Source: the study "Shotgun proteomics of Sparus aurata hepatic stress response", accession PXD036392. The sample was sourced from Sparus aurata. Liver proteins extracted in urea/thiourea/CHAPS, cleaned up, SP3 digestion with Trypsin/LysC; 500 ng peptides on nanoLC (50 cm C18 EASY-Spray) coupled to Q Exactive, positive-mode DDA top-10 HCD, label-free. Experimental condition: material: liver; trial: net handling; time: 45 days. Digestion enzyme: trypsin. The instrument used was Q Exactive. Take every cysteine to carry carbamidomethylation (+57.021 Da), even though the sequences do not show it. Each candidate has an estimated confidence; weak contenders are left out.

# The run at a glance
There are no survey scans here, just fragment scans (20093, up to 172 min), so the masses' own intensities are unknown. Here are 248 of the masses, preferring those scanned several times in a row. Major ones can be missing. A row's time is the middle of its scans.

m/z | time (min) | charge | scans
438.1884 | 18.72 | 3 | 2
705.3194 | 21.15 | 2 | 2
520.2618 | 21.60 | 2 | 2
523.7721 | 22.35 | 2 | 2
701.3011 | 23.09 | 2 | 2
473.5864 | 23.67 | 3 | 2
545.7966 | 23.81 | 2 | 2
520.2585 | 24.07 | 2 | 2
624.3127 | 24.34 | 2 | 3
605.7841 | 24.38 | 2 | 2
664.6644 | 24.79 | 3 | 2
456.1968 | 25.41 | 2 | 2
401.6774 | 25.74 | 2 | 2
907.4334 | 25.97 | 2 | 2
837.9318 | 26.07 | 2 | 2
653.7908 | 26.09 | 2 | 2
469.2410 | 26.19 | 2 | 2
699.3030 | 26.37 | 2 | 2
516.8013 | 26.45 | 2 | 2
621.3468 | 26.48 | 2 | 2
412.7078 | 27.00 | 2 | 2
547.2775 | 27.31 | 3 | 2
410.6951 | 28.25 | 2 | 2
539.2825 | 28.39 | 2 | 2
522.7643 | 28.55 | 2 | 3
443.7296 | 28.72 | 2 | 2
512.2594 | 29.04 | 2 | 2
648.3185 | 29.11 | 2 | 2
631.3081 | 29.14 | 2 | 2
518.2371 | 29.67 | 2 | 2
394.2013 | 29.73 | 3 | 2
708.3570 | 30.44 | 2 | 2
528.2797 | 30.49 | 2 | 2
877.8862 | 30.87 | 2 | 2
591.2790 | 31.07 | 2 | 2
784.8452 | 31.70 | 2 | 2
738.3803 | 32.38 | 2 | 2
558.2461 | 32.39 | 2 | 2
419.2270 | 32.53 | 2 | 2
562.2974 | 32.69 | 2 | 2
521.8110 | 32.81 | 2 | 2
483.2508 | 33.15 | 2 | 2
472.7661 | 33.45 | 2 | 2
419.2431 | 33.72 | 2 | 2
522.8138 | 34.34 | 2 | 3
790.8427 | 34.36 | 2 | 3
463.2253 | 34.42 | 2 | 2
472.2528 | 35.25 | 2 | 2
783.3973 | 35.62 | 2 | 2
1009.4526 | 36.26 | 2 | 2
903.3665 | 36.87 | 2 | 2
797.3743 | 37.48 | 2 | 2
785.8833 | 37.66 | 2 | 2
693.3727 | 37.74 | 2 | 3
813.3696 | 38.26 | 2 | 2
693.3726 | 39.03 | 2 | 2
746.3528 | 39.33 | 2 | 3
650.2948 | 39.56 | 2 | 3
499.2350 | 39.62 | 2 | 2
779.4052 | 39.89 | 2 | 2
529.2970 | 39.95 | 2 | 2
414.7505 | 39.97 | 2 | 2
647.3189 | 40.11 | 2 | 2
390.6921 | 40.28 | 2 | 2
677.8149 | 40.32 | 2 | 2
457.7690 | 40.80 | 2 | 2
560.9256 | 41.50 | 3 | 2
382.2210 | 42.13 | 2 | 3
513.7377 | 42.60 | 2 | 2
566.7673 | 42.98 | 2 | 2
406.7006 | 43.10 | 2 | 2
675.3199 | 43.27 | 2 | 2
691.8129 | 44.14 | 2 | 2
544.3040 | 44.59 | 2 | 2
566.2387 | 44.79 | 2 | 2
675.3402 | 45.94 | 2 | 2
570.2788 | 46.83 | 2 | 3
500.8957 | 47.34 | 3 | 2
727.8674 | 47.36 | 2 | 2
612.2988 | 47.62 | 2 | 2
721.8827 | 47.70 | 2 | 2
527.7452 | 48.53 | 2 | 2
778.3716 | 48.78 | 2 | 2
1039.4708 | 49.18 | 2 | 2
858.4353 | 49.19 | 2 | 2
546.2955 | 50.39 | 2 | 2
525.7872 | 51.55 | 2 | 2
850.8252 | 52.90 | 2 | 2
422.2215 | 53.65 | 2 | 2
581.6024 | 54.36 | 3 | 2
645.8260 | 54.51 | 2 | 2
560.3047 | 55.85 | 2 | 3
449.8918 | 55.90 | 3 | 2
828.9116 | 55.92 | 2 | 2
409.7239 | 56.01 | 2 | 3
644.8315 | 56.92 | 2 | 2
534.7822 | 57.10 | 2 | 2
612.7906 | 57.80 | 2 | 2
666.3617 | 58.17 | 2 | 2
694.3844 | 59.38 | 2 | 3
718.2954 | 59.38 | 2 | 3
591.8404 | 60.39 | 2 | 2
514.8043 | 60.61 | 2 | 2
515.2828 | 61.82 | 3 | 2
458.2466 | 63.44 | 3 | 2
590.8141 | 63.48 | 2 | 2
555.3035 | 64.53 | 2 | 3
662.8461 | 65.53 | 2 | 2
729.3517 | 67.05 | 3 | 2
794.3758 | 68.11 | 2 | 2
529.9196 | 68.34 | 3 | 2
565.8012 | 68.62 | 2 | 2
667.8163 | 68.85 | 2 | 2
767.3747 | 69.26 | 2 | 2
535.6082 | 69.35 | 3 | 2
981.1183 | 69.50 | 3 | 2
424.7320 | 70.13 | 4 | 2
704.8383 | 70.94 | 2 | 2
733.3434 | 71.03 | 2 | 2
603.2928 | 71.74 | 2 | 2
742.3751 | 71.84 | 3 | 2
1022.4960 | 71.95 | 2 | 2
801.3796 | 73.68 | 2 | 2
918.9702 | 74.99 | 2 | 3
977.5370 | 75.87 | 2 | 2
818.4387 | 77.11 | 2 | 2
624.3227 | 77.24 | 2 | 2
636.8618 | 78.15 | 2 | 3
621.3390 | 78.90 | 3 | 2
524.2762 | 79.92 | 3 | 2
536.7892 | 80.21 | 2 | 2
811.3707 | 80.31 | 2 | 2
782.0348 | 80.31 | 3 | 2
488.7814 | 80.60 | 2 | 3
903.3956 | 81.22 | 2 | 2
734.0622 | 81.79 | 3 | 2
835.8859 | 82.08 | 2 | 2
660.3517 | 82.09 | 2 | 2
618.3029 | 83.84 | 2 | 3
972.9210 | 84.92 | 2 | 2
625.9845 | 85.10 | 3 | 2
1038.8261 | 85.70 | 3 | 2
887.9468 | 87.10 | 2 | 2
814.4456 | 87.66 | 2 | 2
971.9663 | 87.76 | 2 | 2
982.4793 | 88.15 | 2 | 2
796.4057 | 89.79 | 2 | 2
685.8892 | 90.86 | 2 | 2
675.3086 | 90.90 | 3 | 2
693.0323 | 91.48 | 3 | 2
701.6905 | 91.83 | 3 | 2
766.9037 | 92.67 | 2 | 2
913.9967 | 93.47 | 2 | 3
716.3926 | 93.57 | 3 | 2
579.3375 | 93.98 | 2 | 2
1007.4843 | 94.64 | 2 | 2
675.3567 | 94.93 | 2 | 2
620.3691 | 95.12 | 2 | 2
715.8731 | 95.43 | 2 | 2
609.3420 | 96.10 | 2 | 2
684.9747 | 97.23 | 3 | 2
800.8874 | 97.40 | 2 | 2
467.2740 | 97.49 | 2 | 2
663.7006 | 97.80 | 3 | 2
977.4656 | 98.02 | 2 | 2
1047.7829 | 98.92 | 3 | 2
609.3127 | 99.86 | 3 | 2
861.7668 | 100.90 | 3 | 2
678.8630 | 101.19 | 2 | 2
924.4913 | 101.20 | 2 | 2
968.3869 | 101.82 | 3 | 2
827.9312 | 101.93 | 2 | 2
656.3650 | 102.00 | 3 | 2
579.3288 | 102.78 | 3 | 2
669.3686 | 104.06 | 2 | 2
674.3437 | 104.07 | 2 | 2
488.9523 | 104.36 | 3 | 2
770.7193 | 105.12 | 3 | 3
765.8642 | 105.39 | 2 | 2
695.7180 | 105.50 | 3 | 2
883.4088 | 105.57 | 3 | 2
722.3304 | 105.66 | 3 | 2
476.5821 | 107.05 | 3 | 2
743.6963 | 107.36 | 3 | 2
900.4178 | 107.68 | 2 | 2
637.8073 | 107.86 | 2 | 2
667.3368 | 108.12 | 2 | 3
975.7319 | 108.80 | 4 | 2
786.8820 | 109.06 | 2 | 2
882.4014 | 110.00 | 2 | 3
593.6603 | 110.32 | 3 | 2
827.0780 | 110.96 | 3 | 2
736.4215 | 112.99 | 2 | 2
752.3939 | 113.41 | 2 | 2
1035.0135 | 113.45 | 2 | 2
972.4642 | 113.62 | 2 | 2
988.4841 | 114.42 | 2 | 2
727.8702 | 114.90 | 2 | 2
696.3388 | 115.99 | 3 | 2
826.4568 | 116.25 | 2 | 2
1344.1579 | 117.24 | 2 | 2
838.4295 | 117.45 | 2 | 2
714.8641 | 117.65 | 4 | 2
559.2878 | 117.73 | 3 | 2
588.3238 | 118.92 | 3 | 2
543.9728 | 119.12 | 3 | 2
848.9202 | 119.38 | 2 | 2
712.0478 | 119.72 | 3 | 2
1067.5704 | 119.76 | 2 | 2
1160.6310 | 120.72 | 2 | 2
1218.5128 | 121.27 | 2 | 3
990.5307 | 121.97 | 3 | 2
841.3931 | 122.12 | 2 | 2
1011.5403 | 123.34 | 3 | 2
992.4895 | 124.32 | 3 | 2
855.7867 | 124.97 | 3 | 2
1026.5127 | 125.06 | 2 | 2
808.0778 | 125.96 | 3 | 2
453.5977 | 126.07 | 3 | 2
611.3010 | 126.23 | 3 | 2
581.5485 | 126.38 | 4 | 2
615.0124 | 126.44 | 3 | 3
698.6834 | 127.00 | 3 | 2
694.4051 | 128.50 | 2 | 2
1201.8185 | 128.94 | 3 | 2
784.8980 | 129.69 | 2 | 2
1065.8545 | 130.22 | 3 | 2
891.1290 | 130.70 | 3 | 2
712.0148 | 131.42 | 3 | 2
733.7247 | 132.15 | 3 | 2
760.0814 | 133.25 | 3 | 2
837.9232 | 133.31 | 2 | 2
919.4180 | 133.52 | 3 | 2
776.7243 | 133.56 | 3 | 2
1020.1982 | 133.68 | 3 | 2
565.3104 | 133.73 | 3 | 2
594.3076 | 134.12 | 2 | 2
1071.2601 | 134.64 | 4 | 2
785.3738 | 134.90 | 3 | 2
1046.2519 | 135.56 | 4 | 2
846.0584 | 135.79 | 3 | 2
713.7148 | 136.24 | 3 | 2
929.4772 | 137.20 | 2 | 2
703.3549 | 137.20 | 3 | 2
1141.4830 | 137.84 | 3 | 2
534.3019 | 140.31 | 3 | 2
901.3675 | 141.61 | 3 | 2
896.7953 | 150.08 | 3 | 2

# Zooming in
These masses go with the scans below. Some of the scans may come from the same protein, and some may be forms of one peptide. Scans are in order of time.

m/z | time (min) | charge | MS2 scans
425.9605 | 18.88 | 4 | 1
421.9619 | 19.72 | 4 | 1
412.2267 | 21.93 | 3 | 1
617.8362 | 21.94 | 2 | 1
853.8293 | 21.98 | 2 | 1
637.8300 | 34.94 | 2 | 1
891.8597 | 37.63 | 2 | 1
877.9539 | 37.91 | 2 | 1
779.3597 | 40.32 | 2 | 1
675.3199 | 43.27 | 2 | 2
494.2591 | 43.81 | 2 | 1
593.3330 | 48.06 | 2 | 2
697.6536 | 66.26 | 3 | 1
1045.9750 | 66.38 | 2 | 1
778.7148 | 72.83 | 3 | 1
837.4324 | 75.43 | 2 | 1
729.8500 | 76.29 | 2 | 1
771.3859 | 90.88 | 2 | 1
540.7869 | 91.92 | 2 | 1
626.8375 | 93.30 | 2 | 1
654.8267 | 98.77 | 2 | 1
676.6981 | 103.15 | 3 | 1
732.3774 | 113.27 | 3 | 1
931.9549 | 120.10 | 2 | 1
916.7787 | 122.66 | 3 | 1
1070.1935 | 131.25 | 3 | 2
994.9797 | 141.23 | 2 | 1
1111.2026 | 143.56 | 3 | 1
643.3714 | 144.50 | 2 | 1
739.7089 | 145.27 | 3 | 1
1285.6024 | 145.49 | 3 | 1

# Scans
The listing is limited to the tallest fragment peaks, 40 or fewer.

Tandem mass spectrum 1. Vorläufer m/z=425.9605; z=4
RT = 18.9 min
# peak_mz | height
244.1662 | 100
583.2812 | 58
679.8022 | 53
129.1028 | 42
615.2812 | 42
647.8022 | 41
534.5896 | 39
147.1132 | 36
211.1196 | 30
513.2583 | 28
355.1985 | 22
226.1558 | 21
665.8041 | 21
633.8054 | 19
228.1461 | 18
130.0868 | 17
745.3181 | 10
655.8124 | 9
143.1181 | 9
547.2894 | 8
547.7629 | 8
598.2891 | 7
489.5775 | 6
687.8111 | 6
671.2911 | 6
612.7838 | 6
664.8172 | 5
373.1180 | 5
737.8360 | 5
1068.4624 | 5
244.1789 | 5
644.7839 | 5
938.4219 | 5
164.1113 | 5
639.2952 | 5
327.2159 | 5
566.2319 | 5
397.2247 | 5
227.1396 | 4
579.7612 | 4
Sequence: VARPM(+15.99)QTRPCDEPK, confident, 99%
Assigned peaks: 244.1662 = y2, 129.1028 = y1-H2O, 534.5896 = y13³⁺, 147.1132 = y1, 355.1985 = y3-H2O, 226.1558 = y2-H2O, 130.0868 = y1-NH3, 745.3181 = y6, 655.8124 = b11-H2O²⁺, 143.1181 = a2, 598.2891 = b10-H2O²⁺, 687.8111 = y11²⁺, 664.8172 = b11²⁺, 373.1180 = int. PCD, 164.1113 = b3²⁺, 639.2952 = y10²⁺, 327.2159 = b3, 227.1396 = y2-NH3

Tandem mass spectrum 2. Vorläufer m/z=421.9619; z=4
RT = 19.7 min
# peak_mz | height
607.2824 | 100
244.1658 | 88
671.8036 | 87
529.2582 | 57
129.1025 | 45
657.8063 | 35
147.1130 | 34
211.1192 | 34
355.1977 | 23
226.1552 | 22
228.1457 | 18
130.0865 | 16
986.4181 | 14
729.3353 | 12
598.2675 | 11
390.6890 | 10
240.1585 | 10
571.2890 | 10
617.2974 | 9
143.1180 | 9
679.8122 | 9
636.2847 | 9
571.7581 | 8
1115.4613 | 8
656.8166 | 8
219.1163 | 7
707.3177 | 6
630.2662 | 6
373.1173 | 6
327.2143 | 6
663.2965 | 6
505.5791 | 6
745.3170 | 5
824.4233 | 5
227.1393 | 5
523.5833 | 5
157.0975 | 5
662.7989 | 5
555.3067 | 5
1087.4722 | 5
Compared with scan 1, this peptide measures about 15.99 Da lighter. Shared peaks include scan 1's b3, y1, y2 and y6. Shifted by that mass, divided by the ion's charge: scan 1's b11²⁺ to 656.8166, y11²⁺ to 679.8122, y13³⁺ to 529.2582.
Sequence: VARPMQTRPCDEPK, confident, 99%
Assigned peaks: 244.1658 = y2, 529.2582 = y13³⁺, 129.1025 = y1-H2O, 147.1130 = y1, 355.1977 = y3-H2O, 226.1552 = y2-H2O, 130.0865 = y1-NH3, 143.1180 = a2, 679.8122 = y11²⁺, 656.8166 = b11²⁺, 373.1173 = int. PCD, 327.2143 = b3, 505.5791 = y12³⁺, 745.3170 = y6, 227.1393 = y2-NH3, 555.3067 = b5

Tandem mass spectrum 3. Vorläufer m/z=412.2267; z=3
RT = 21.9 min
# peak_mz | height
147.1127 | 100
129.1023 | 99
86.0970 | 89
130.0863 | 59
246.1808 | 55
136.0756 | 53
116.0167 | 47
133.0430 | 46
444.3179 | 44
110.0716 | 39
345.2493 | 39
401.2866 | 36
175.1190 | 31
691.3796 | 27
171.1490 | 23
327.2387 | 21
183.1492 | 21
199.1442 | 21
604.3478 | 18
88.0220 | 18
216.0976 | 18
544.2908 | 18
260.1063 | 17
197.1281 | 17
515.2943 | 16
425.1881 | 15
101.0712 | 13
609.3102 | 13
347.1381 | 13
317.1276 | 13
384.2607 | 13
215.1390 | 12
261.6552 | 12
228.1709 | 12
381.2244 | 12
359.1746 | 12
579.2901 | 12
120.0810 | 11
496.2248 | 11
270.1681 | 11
Sequence: KVVGCSCVVVK, confident, 99%
Assigned peaks: 147.1127 = y1, 129.1023 = y1-H2O, 130.0863 = y1-NH3, 246.1808 = y2, 133.0430 = C(cam) immonium, 444.3179 = y4, 345.2493 = y3, 691.3796 = y6, 327.2387 = b3, 604.3478 = y5, 544.2908 = b5, 347.1381 = int. SCV, 317.1276 = int. VGC, 384.2607 = b4, 228.1709 = b2, 359.1746 = int. CVV

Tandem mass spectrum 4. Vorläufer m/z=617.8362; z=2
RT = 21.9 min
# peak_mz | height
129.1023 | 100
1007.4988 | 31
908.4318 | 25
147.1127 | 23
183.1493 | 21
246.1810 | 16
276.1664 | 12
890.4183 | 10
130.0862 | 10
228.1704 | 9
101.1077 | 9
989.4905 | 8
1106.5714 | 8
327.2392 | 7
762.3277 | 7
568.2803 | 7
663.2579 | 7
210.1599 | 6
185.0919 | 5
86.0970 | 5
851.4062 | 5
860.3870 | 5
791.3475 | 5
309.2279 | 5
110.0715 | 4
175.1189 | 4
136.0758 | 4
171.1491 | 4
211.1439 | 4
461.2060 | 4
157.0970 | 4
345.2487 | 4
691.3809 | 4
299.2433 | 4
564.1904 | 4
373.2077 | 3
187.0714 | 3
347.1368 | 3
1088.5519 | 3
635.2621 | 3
Same neutral mass as scan 3, at another charge and at about the same time. Shared peaks include scan 3's b2, b3, y1, y2, y3 and y6.
Sequence: KVVGCSCVVVK, confident, 99%
Assigned peaks: 129.1023 = y1-H2O, 1007.4988 = y9, 908.4318 = y8, 147.1127 = y1, 246.1810 = y2, 890.4183 = b8, 130.0862 = y1-NH3, 228.1704 = b2, 101.1077 = a1, 989.4905 = b9, 1106.5714 = y10, 327.2392 = b3, 210.1599 = b2-H2O, 851.4062 = y7, 791.3475 = b7, 309.2279 = b3-H2O, 211.1439 = b2-NH3, 157.0970 = int. VG, 345.2487 = y3, 691.3809 = y6, 299.2433 = a3, 347.1368 = int. SCV, 1088.5519 = b10

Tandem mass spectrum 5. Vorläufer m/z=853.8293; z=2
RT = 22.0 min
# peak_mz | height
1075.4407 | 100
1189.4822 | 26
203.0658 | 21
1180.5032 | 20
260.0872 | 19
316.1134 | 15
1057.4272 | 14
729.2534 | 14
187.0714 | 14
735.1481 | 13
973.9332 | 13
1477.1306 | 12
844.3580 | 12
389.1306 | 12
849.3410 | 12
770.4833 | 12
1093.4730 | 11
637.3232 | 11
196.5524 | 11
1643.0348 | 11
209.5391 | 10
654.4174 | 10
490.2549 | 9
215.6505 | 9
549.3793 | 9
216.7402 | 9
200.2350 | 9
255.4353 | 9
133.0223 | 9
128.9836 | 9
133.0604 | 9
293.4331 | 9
Sequence: no reliable match

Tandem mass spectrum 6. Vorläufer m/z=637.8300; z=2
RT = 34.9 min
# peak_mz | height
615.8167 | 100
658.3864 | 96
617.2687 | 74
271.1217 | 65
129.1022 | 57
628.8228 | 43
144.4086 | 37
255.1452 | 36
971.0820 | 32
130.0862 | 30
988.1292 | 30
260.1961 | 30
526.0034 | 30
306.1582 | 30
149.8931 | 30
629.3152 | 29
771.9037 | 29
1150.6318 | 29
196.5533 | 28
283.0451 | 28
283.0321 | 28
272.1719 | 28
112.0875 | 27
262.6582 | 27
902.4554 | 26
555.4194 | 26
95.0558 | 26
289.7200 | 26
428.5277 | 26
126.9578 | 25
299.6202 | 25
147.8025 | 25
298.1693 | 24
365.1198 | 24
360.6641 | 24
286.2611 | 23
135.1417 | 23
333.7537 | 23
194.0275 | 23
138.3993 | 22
Sequence: MRDVDLTATPR, probable, 90%
Assigned peaks: 658.3864 = y6, 617.2687 = b5, 271.1217 = b2-NH3, 628.8228 = precursor-H2O²⁺, 255.1452 = y2-NH3, 629.3152 = precursor-NH3²⁺, 272.1719 = y2, 112.0875 = R-NH3 immonium, 902.4554 = b8

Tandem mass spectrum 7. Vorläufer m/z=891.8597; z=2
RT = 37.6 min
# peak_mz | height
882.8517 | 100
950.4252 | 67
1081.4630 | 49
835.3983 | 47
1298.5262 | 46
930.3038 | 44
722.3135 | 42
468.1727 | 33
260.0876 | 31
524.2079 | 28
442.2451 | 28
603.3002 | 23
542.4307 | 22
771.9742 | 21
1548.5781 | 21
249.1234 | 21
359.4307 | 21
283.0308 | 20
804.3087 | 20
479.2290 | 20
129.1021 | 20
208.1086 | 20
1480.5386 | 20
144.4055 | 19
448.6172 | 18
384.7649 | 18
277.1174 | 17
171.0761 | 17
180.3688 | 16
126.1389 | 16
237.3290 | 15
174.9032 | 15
Sequence: no confident match

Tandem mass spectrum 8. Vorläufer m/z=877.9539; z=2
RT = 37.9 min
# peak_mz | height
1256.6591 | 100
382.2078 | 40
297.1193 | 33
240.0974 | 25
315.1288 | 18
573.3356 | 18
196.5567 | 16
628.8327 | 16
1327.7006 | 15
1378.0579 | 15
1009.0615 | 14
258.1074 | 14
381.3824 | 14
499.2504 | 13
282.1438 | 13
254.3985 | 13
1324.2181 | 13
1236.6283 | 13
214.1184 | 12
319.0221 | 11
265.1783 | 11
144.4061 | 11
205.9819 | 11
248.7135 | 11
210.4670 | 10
Sequence: EQGLAPTTQQQGNALAK, probable, 90%
Assigned peaks: 1256.6591 = y12, 297.1193 = b3-H2O, 240.0974 = b2-H2O, 315.1288 = b3, 573.3356 = y6, 628.8327 = y12²⁺, 1327.7006 = y13, 258.1074 = b2, 499.2504 = b5

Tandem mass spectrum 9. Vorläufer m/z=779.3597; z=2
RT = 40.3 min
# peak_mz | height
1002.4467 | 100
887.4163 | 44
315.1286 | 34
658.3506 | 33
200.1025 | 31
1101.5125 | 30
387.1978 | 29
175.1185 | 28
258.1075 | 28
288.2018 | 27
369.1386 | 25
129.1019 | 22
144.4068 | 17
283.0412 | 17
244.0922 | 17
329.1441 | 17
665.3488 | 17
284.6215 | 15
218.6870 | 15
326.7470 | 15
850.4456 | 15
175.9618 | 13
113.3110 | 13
Sequence: AQDAAVDGGDASLPDR, confident, 99%
Assigned peaks: 1002.4467 = y10, 887.4163 = y9, 315.1286 = b3, 658.3506 = y6, 200.1025 = b2, 1101.5125 = y11, 387.1978 = y3, 175.1185 = y1, 258.1075 = int. DAA, 369.1386 = b4-NH3, 244.0922 = int. QD, 329.1441 = int. VDGG

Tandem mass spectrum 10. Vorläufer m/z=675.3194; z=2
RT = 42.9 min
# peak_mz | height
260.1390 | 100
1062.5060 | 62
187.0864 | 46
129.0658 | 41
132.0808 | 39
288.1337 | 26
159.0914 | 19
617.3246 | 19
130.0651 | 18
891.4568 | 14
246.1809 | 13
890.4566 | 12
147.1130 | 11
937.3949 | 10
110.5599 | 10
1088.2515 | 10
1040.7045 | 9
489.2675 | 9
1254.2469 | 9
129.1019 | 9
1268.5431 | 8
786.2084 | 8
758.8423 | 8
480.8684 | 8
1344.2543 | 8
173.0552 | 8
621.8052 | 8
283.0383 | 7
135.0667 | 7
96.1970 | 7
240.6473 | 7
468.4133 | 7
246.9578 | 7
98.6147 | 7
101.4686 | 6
Sequence: TWGDSSVQQDVK, confident, 99%
Assigned peaks: 260.1390 = a2, 1062.5060 = y10, 288.1337 = b2, 159.0914 = W immonium, 617.3246 = y5, 246.1809 = y2, 890.4566 = y8, 147.1130 = y1, 489.2675 = y4, 129.1019 = y1-H2O, 173.0552 = int. GD

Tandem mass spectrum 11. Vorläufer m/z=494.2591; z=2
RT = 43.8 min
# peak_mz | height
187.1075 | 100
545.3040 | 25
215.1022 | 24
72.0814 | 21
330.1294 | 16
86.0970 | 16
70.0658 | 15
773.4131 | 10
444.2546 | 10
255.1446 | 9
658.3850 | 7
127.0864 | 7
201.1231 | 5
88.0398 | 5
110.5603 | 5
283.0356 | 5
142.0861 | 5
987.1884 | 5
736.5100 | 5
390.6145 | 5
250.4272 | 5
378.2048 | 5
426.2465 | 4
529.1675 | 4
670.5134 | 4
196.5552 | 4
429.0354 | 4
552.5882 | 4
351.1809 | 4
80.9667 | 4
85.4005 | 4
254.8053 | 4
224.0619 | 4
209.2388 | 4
Sequence: DVDLTATPR, confident, 99%
Assigned peaks: 187.1075 = a2, 545.3040 = y5, 215.1022 = b2, 72.0814 = V immonium, 330.1294 = b3, 86.0970 = L/I immonium, 70.0658 = P immonium, 773.4131 = y7, 444.2546 = y4, 255.1446 = y2-NH3, 658.3850 = y6, 88.0398 = a1, 378.2048 = y7-H2O²⁺, 426.2465 = y4-H2O

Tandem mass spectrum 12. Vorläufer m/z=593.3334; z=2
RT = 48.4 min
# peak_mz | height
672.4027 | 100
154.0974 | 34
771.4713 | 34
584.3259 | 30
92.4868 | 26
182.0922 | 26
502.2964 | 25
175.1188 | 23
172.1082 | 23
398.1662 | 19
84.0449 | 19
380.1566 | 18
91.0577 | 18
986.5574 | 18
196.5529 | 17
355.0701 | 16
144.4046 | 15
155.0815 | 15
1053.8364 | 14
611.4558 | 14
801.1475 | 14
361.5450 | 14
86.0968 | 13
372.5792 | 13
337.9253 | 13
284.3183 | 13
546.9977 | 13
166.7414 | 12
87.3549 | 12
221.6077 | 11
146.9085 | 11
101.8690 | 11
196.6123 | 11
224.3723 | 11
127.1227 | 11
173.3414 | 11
Sequence: QANTVGLVVER, confident, 99%
Assigned peaks: 672.4027 = y6, 771.4713 = y7, 584.3259 = precursor-H2O²⁺, 182.0922 = b2-H2O, 502.2964 = y4, 175.1188 = y1, 172.1082 = a2, 398.1662 = b4-NH3, 84.0449 = E-H2O immonium, 986.5574 = y9, 86.0968 = L/I immonium

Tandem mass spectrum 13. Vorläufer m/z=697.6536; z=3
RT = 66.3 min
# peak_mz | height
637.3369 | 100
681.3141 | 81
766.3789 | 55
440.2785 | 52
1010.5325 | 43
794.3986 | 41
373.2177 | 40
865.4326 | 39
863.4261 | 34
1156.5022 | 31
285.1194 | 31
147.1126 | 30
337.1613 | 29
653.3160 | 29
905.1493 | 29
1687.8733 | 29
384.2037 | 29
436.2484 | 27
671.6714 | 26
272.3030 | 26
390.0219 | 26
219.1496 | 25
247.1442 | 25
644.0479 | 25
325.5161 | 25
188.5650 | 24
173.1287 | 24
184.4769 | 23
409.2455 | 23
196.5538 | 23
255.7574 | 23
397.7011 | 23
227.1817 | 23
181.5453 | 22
Sequence: QAHLCALAANCDEPMYVK, probable, 90%
Assigned peaks: 637.3369 = y5, 681.3141 = b6, 766.3789 = y6, 794.3986 = b7, 865.4326 = b8, 147.1126 = y1, 337.1613 = b3, 653.3160 = a6, 409.2455 = y3, 397.7011 = b7²⁺

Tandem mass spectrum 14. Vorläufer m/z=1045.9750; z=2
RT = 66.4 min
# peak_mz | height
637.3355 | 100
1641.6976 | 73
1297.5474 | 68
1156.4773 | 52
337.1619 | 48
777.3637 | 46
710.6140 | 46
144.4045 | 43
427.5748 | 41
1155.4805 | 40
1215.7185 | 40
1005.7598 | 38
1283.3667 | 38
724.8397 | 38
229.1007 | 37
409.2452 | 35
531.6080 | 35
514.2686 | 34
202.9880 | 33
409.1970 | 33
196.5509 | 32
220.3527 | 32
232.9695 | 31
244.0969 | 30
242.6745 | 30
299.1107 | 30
The same neutral mass as scan 13, in a different charge state and at about the same time. Shared peaks include scan 13's b3, y3 and y5.
Sequence: QAHLCALAANCDEPMYVK, probable, 90%
Assigned peaks: 637.3355 = y5, 1641.6976 = y14, 1297.5474 = y11, 1156.4773 = y9 13C, 337.1619 = b3, 777.3637 = b7-NH3, 1155.4805 = y9, 409.2452 = y3

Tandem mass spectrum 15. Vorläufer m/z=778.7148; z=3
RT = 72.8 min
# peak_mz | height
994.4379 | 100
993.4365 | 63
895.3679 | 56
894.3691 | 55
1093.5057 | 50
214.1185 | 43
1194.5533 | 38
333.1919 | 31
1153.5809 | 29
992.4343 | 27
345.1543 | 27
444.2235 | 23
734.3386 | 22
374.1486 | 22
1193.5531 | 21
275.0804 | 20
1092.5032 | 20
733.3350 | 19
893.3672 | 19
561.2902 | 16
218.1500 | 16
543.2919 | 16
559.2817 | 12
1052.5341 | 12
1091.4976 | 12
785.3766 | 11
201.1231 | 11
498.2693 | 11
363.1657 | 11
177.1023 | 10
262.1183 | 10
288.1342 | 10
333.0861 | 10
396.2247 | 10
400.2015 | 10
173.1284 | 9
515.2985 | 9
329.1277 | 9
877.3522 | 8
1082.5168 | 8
Sequence: CNVLPTEEHVTGPLPEPASER selected as M+2, probable, 90%
Assigned peaks: 1153.5809 = y11, 444.2235 = y4-H2O, 374.1486 = b3, 275.0804 = b2, 559.2817 = y5, 1052.5341 = y10, 785.3766 = y7

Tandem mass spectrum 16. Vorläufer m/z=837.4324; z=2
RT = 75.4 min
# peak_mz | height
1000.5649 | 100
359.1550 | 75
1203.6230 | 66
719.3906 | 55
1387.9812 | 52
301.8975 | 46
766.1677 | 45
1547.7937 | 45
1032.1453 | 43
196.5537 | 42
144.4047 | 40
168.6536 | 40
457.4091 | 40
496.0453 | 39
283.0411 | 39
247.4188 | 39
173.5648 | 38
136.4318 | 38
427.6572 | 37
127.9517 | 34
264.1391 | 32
Sequence: TEQLSDPAISAEIATK, possible, 60%
Assigned peaks: 1000.5649 = y10, 359.1550 = b3, 719.3906 = y7

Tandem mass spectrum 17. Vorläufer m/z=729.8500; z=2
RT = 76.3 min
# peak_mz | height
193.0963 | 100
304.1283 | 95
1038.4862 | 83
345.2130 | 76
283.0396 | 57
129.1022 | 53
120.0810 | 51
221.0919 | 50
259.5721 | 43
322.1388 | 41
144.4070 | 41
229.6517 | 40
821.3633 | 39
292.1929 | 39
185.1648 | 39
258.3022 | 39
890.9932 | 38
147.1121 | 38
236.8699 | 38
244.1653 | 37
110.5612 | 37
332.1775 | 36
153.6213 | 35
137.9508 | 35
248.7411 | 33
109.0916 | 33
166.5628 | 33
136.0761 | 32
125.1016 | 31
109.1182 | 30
Sequence: GYTVCADAYLTPK, confident, 99%
Assigned peaks: 193.0963 = a2, 304.1283 = b3-H2O, 1038.4862 = y9, 345.2130 = y3, 129.1022 = y1-H2O, 221.0919 = b2, 322.1388 = b3, 147.1121 = y1, 244.1653 = y2, 136.0761 = Y immonium

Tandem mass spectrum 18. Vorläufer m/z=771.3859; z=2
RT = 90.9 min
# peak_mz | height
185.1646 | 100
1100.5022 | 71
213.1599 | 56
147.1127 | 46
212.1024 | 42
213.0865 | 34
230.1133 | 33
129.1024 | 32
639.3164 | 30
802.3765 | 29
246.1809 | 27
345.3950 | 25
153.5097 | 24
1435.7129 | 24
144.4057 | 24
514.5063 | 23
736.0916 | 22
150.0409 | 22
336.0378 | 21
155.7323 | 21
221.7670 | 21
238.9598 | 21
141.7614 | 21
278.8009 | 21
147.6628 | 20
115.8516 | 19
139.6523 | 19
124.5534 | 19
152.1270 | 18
Sequence: LVQTPNSYFMDVK, confident, 99%
Assigned peaks: 185.1646 = a2, 1100.5022 = y9, 213.1599 = b2, 147.1127 = y1, 212.1024 = int. PN, 230.1133 = int. QT, 129.1024 = y1-H2O, 639.3164 = y5, 802.3765 = y6, 246.1809 = y2

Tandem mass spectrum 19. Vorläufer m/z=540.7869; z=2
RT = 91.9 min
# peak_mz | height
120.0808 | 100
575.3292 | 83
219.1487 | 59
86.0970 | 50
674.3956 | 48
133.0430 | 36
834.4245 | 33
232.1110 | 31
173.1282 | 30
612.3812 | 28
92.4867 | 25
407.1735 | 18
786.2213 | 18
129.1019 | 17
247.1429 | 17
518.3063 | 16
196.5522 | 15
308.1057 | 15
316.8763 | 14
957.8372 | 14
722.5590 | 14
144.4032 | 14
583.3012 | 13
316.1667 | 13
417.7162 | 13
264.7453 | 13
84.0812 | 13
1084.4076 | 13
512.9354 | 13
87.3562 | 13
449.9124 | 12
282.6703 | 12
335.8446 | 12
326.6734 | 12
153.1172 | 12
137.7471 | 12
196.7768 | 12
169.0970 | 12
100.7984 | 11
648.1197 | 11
Sequence: VFCVGPVFR, confident, 99%
Assigned peaks: 120.0808 = F immonium, 575.3292 = y5, 219.1487 = a2, 674.3956 = y6, 133.0430 = C(cam) immonium, 834.4245 = y7, 407.1735 = b3, 247.1429 = b2, 518.3063 = y4, 308.1057 = int. FC, 417.7162 = y7²⁺

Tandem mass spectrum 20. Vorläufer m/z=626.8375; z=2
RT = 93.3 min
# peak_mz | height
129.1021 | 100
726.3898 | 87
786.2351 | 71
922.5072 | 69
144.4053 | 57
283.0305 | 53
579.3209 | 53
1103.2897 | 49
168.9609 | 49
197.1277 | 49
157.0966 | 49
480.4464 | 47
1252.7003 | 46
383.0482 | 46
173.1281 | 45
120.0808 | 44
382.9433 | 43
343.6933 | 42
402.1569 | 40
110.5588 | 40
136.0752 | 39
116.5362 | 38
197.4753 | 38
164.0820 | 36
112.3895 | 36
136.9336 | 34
Sequence: GVSSPVFFVASR, probable, 90%
Assigned peaks: 129.1021 = a2, 726.3898 = y6, 922.5072 = y8, 579.3209 = y5, 157.0966 = b2, 120.0808 = F immonium

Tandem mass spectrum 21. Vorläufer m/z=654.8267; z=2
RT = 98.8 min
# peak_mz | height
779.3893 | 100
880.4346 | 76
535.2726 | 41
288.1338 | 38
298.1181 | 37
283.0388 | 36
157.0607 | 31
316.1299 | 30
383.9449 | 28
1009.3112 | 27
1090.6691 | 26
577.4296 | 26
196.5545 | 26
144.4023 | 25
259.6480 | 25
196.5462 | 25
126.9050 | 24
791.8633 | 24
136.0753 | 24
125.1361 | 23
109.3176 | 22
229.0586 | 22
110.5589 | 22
Sequence: EWITPFTTGEK, probable, 90%
Assigned peaks: 779.3893 = y7, 880.4346 = y8, 535.2726 = y5, 288.1338 = a2, 298.1181 = b2-H2O, 316.1299 = b2

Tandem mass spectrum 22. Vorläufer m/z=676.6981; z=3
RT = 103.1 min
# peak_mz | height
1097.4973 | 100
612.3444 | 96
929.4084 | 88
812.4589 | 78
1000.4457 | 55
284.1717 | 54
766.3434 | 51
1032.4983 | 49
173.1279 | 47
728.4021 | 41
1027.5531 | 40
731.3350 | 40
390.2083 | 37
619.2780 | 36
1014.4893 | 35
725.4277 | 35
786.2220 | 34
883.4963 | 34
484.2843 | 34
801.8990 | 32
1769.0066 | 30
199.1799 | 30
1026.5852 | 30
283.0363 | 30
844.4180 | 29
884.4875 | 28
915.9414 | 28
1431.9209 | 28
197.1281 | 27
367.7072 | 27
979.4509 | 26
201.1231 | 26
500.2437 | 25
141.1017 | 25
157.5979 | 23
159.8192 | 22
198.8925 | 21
Sequence: KVDIDCLSTLASLGATVHK, confident, 99%
Assigned peaks: 612.3444 = y6, 812.4589 = y8, 284.1717 = y2, 1032.4983 = b9, 731.3350 = b6, 1014.4893 = b9-H2O, 725.4277 = y7, 883.4963 = y9, 484.2843 = y4, 844.4180 = b7

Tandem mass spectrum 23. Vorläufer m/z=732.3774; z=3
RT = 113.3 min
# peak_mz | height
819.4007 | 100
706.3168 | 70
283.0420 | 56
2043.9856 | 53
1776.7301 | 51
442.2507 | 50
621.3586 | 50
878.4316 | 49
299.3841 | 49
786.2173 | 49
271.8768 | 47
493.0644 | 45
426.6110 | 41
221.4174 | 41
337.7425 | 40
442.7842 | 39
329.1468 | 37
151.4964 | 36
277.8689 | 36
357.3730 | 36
Sequence: QREEYLPATQGLGMFVEVK, possible, 60%
Assigned peaks: 819.4007 = b6, 706.3168 = b5, 621.3586 = y5

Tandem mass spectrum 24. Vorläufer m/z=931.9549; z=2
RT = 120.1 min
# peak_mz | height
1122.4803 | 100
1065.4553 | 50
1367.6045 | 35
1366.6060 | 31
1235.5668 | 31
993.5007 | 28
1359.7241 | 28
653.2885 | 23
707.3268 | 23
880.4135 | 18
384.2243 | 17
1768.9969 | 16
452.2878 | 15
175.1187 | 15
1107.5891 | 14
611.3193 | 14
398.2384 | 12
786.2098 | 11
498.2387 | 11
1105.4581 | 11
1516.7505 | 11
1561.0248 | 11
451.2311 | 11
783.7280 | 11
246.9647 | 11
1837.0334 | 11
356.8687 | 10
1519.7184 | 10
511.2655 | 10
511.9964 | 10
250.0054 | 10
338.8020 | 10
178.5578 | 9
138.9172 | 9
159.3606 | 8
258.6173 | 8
Sequence: LGLNVMLGPCTPCQFR, probable, 90%
Assigned peaks: 1122.4803 = y9, 1065.4553 = y8, 1367.6045 = y11 13C, 1366.6060 = y11, 1235.5668 = y10, 707.3268 = y5, 384.2243 = int. GLNV, 175.1187 = y1, 611.3193 = b6-NH3, 398.2384 = b4, 1105.4581 = y9-NH3

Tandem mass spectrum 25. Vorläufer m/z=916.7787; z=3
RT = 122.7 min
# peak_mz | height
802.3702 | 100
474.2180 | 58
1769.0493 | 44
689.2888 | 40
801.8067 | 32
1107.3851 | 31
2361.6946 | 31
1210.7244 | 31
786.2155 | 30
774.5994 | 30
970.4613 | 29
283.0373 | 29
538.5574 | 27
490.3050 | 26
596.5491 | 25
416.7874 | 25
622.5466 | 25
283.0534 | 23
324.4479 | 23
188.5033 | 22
Sequence: (-17.03)-QREEYLPATQGLGMFVEVKDPDDK, possible, 60%
Assigned peaks: 802.3702 = b6, 474.2180 = y4, 689.2888 = b5, 970.4613 = b8

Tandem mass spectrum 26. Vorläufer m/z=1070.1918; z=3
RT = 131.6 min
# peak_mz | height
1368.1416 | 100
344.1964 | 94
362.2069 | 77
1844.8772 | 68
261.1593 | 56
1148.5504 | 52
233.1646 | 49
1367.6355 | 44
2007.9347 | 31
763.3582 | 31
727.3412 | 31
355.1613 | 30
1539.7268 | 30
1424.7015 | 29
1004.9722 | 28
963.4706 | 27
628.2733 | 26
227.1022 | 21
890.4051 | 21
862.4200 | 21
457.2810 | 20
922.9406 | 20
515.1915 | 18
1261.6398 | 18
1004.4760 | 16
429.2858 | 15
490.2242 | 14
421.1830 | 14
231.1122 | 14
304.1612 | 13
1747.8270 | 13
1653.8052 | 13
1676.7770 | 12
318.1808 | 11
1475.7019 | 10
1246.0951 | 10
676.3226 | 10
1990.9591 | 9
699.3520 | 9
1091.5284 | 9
Sequence: IFTLPEQCLVYPAHDYLGQTVSSVGEER, confident, 99%
Assigned peaks: 1368.1416 = y24²⁺ 13C, 344.1964 = b3-H2O, 362.2069 = b3, 1844.8772 = y17, 261.1593 = b2, 1148.5504 = y11, 233.1646 = a2, 1367.6355 = y24²⁺, 2007.9347 = y18, 763.3582 = y7, 727.3412 = int. PEQCLV, 355.1613 = int. PEQ, 1539.7268 = y14, 1424.7015 = y13, 1004.9722 = y18²⁺ 13C, 963.4706 = y9, 628.2733 = int. PEQCL, 227.1022 = int. PE, 862.4200 = y8, 457.2810 = b4-H2O, 922.9406 = y17²⁺, 515.1915 = int. PEQC, 1261.6398 = y12, 1004.4760 = y18²⁺, 490.2242 = y4, 421.1830 = int. PAHD, 304.1612 = y2, 1747.8270 = y16, 1676.7770 = y15, 676.3226 = y6, 1091.5284 = y10

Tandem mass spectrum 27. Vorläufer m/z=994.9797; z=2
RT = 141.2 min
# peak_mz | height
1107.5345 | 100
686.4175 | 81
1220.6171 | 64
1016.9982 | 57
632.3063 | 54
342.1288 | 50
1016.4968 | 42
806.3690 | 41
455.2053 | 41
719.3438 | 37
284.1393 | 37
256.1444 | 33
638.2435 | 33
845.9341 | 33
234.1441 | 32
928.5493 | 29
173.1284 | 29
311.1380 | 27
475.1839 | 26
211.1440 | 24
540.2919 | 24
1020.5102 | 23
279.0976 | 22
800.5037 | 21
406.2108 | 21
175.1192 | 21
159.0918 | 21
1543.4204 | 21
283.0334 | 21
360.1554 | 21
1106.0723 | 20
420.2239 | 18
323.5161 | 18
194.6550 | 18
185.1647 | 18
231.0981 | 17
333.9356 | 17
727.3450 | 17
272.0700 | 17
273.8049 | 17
Sequence: ETFDYLLSTLSSPECVK, confident, 99%
Assigned peaks: 1107.5345 = y10, 1220.6171 = y11, 632.3063 = y5, 806.3690 = y7, 719.3438 = y6, 638.2435 = b5-H2O, 475.1839 = b4-H2O, 1020.5102 = y9, 406.2108 = y3, 360.1554 = b3-H2O, 231.0981 = b2

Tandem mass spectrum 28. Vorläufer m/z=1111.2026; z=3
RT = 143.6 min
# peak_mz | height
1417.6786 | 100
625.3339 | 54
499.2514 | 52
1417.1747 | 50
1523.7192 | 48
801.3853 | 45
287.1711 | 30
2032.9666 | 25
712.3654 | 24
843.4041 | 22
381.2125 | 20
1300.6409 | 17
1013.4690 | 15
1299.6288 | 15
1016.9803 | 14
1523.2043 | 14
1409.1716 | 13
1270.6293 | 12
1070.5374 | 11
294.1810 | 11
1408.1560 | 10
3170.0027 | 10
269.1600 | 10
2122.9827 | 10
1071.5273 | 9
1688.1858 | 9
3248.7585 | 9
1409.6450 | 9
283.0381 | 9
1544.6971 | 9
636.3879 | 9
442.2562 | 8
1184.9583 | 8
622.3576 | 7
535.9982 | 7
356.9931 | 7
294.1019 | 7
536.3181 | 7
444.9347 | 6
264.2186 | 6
Sequence: TGKPDPGEVFRDPPFQFNTMNLMSPFSFK, probable, 90%
Assigned peaks: 1417.6786 = y24²⁺ 13C, 625.3339 = y5, 499.2514 = b5, 1417.1747 = y24²⁺, 287.1711 = b3, 2032.9666 = y17, 712.3654 = y6, 843.4041 = y7, 381.2125 = y3, 1300.6409 = b12 13C, 1299.6288 = b12, 1016.9803 = y17²⁺, 1523.2043 = y26²⁺, 1070.5374 = y9, 294.1810 = y2, 1408.1560 = y24-H2O²⁺, 269.1600 = b3-H2O

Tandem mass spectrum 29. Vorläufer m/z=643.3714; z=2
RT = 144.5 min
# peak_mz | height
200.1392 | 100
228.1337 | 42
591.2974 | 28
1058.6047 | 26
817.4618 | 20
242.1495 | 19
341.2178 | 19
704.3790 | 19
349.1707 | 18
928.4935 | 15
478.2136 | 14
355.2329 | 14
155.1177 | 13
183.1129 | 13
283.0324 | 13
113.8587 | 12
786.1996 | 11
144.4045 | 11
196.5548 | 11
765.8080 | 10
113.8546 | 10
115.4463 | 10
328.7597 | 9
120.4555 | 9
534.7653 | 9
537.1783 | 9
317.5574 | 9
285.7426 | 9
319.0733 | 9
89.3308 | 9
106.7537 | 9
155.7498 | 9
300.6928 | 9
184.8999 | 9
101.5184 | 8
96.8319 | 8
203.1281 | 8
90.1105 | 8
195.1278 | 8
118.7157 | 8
Sequence: NLLQLLLESDK, confident, 99%
Assigned peaks: 200.1392 = a2, 228.1337 = b2, 591.2974 = y5, 1058.6047 = y9, 817.4618 = y7, 242.1495 = int. LQ, 341.2178 = b3, 704.3790 = y6, 349.1707 = y3, 928.4935 = y8-NH3, 478.2136 = y4, 355.2329 = int. LLQ

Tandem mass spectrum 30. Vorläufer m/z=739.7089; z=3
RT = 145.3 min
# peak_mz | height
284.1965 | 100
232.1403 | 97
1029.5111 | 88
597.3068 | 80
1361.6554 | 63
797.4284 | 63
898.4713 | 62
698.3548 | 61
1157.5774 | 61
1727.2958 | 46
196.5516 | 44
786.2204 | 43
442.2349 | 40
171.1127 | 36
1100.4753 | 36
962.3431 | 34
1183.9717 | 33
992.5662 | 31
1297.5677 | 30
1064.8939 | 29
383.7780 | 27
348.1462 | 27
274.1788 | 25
Sequence: IGLVEALCGFQMTVTHLDGR, confident, 99%
Assigned peaks: 284.1965 = b3, 232.1403 = y2, 1029.5111 = y9, 597.3068 = y5, 1361.6554 = y12, 797.4284 = y7, 898.4713 = y8, 698.3548 = y6, 1157.5774 = y10, 442.2349 = y4-H2O, 171.1127 = b2

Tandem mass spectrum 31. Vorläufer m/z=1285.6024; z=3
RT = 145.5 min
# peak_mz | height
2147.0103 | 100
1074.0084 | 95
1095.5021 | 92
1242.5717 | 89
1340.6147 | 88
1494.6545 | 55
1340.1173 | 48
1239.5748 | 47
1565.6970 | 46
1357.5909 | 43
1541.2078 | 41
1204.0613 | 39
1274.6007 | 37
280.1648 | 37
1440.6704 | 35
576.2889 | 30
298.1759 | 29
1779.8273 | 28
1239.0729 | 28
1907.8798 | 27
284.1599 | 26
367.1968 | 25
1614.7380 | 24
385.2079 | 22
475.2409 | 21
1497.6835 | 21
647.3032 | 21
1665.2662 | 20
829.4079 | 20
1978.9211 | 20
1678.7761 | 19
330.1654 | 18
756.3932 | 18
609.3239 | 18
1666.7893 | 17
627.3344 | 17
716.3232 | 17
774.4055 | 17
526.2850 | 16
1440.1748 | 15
Sequence: LESPVTFSDSIMAACVPAAGATLAHDFPCYVTGWGR, confident, 99%
Assigned peaks: 2147.0103 = y20, 1074.0084 = y20²⁺, 1095.5021 = y9, 1242.5717 = y10, 1340.6147 = y25²⁺ 13C, 1494.6545 = y12, 1340.1173 = y25²⁺, 1239.5748 = y23²⁺ 13C, 1565.6970 = y13, 1357.5909 = y11, 1541.2078 = y29²⁺, 1274.6007 = y24²⁺, 280.1648 = int. PVT-H2O, 1440.6704 = y27²⁺ 13C, 576.2889 = y5, 298.1759 = int. PVT, 1779.8273 = y15, 1239.0729 = y23²⁺, 1907.8798 = y17, 284.1599 = int. SPV, 1614.7380 = y30²⁺, 385.2079 = int. SPVT, 475.2409 = y4, 1497.6835 = y28²⁺, 647.3032 = int. PVTFSD, 1665.2662 = y31²⁺, 1978.9211 = y18, 1678.7761 = y14, 330.1654 = b3, 756.3932 = b7-H2O, 609.3239 = b6-H2O, 627.3344 = b6, 774.4055 = b7, 526.2850 = b5, 1440.1748 = y27²⁺

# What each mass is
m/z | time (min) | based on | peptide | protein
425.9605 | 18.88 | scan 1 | VARPM(+15.99)QTRPCDEPK | a variant or close relative of Flavin-containing monooxygenase (A0A671V0K1)
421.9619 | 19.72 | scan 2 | VARPMQTRPCDEPK | a variant or close relative of Flavin-containing monooxygenase (A0A671V0K1)
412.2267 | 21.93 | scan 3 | KVVGCSCVVVK | RPS12
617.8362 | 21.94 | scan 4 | KVVGCSCVVVK | RPS12
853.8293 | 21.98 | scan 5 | unassigned | -
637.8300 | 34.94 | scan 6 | MRDVDLTATPR | hpxb
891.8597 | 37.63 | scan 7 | unassigned | -
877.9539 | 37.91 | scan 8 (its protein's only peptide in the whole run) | EQGLAPTTQQQGNALAK | rhogd (rests on one peptide)
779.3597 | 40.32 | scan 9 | AQDAAVDGGDASLPDR | hpxb
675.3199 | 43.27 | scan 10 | TWGDSSVQQDVK | HSPA5
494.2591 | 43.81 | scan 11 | DVDLTATPR | hpxb
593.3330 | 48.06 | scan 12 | QANTVGLVVER | HAAO
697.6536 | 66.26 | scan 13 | QAHLCALAANCDEPMYVK | RPS12
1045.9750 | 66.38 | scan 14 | QAHLCALAANCDEPMYVK | RPS12
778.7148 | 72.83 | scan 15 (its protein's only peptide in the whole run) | CNVLPTEEHVTGPLPEPASER selected as M+2 | NHERF1 (rests on one peptide)
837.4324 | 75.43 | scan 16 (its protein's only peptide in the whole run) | TEQLSDPAISAEIATK (uncertain) | CHKB, if the peptide is right (rests on one peptide)
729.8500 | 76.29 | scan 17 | GYTVCADAYLTPK | OPLAH
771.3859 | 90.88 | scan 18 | LVQTPNSYFMDVK | rps27l
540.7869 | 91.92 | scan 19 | VFCVGPVFR | DARS1
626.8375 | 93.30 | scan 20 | GVSSPVFFVASR | OPLAH
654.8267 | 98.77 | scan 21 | EWITPFTTGEK | ACADS
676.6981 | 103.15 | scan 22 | KVDIDCLSTLASLGATVHK | ADSL
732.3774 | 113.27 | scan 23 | QREEYLPATQGLGMFVEVK (uncertain) | TMED9, if the peptide is right
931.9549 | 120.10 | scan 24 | LGLNVMLGPCTPCQFR | a variant or close relative of Flavin-containing monooxygenase (A0A671V0K1)
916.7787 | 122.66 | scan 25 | (-17.03)-QREEYLPATQGLGMFVEVKDPDDK (uncertain) | TMED9, if the peptide is right
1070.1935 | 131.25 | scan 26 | IFTLPEQCLVYPAHDYLGQTVSSVGEER | ETHE1
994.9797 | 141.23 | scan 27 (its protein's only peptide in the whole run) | ETFDYLLSTLSSPECVK | DAO (rests on one peptide)
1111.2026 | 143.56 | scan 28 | TGKPDPGEVFRDPPFQFNTMNLMSPFSFK | HAAO
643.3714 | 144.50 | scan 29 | NLLQLLLESDK | GCN1
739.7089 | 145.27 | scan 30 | IGLVEALCGFQMTVTHLDGR | DNAJA2
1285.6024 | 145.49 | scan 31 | LESPVTFSDSIMAACVPAAGATLAHDFPCYVTGWGR | Elastase 2 like (A0A671X6W7)

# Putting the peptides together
- Scans 1, 2 and 24: 2 peptides of Flavin-containing monooxygenase (LOC115592073, A0A671V0K1) or of its close relatives.
- Scans 3, 4, 13 and 14: 2 peptides of 40S ribosomal protein S12 (RPS12, A0A671VSQ1). These scans cover residues 45-62 and 101-111 of its 131 residues.
- Scans 6, 9 and 11: 3 peptides of Hemopexin (hpxb, A0A671UBA2). These scans cover residues 24-39 and 364-374 of its 435 residues.
- Scans 12 and 28: 2 peptides of 3-hydroxyanthranilate 3,4-dioxygenase (HAAO, A0A671V7P0). These scans cover residues 99-109 and 159-187 of its 287 residues.
- Scans 17 and 20: 2 peptides of 5-oxoprolinase, ATP-hydrolysing (OPLAH, A0A671WEW8). These scans cover residues 237-249 and 859-870 of its 1307 residues.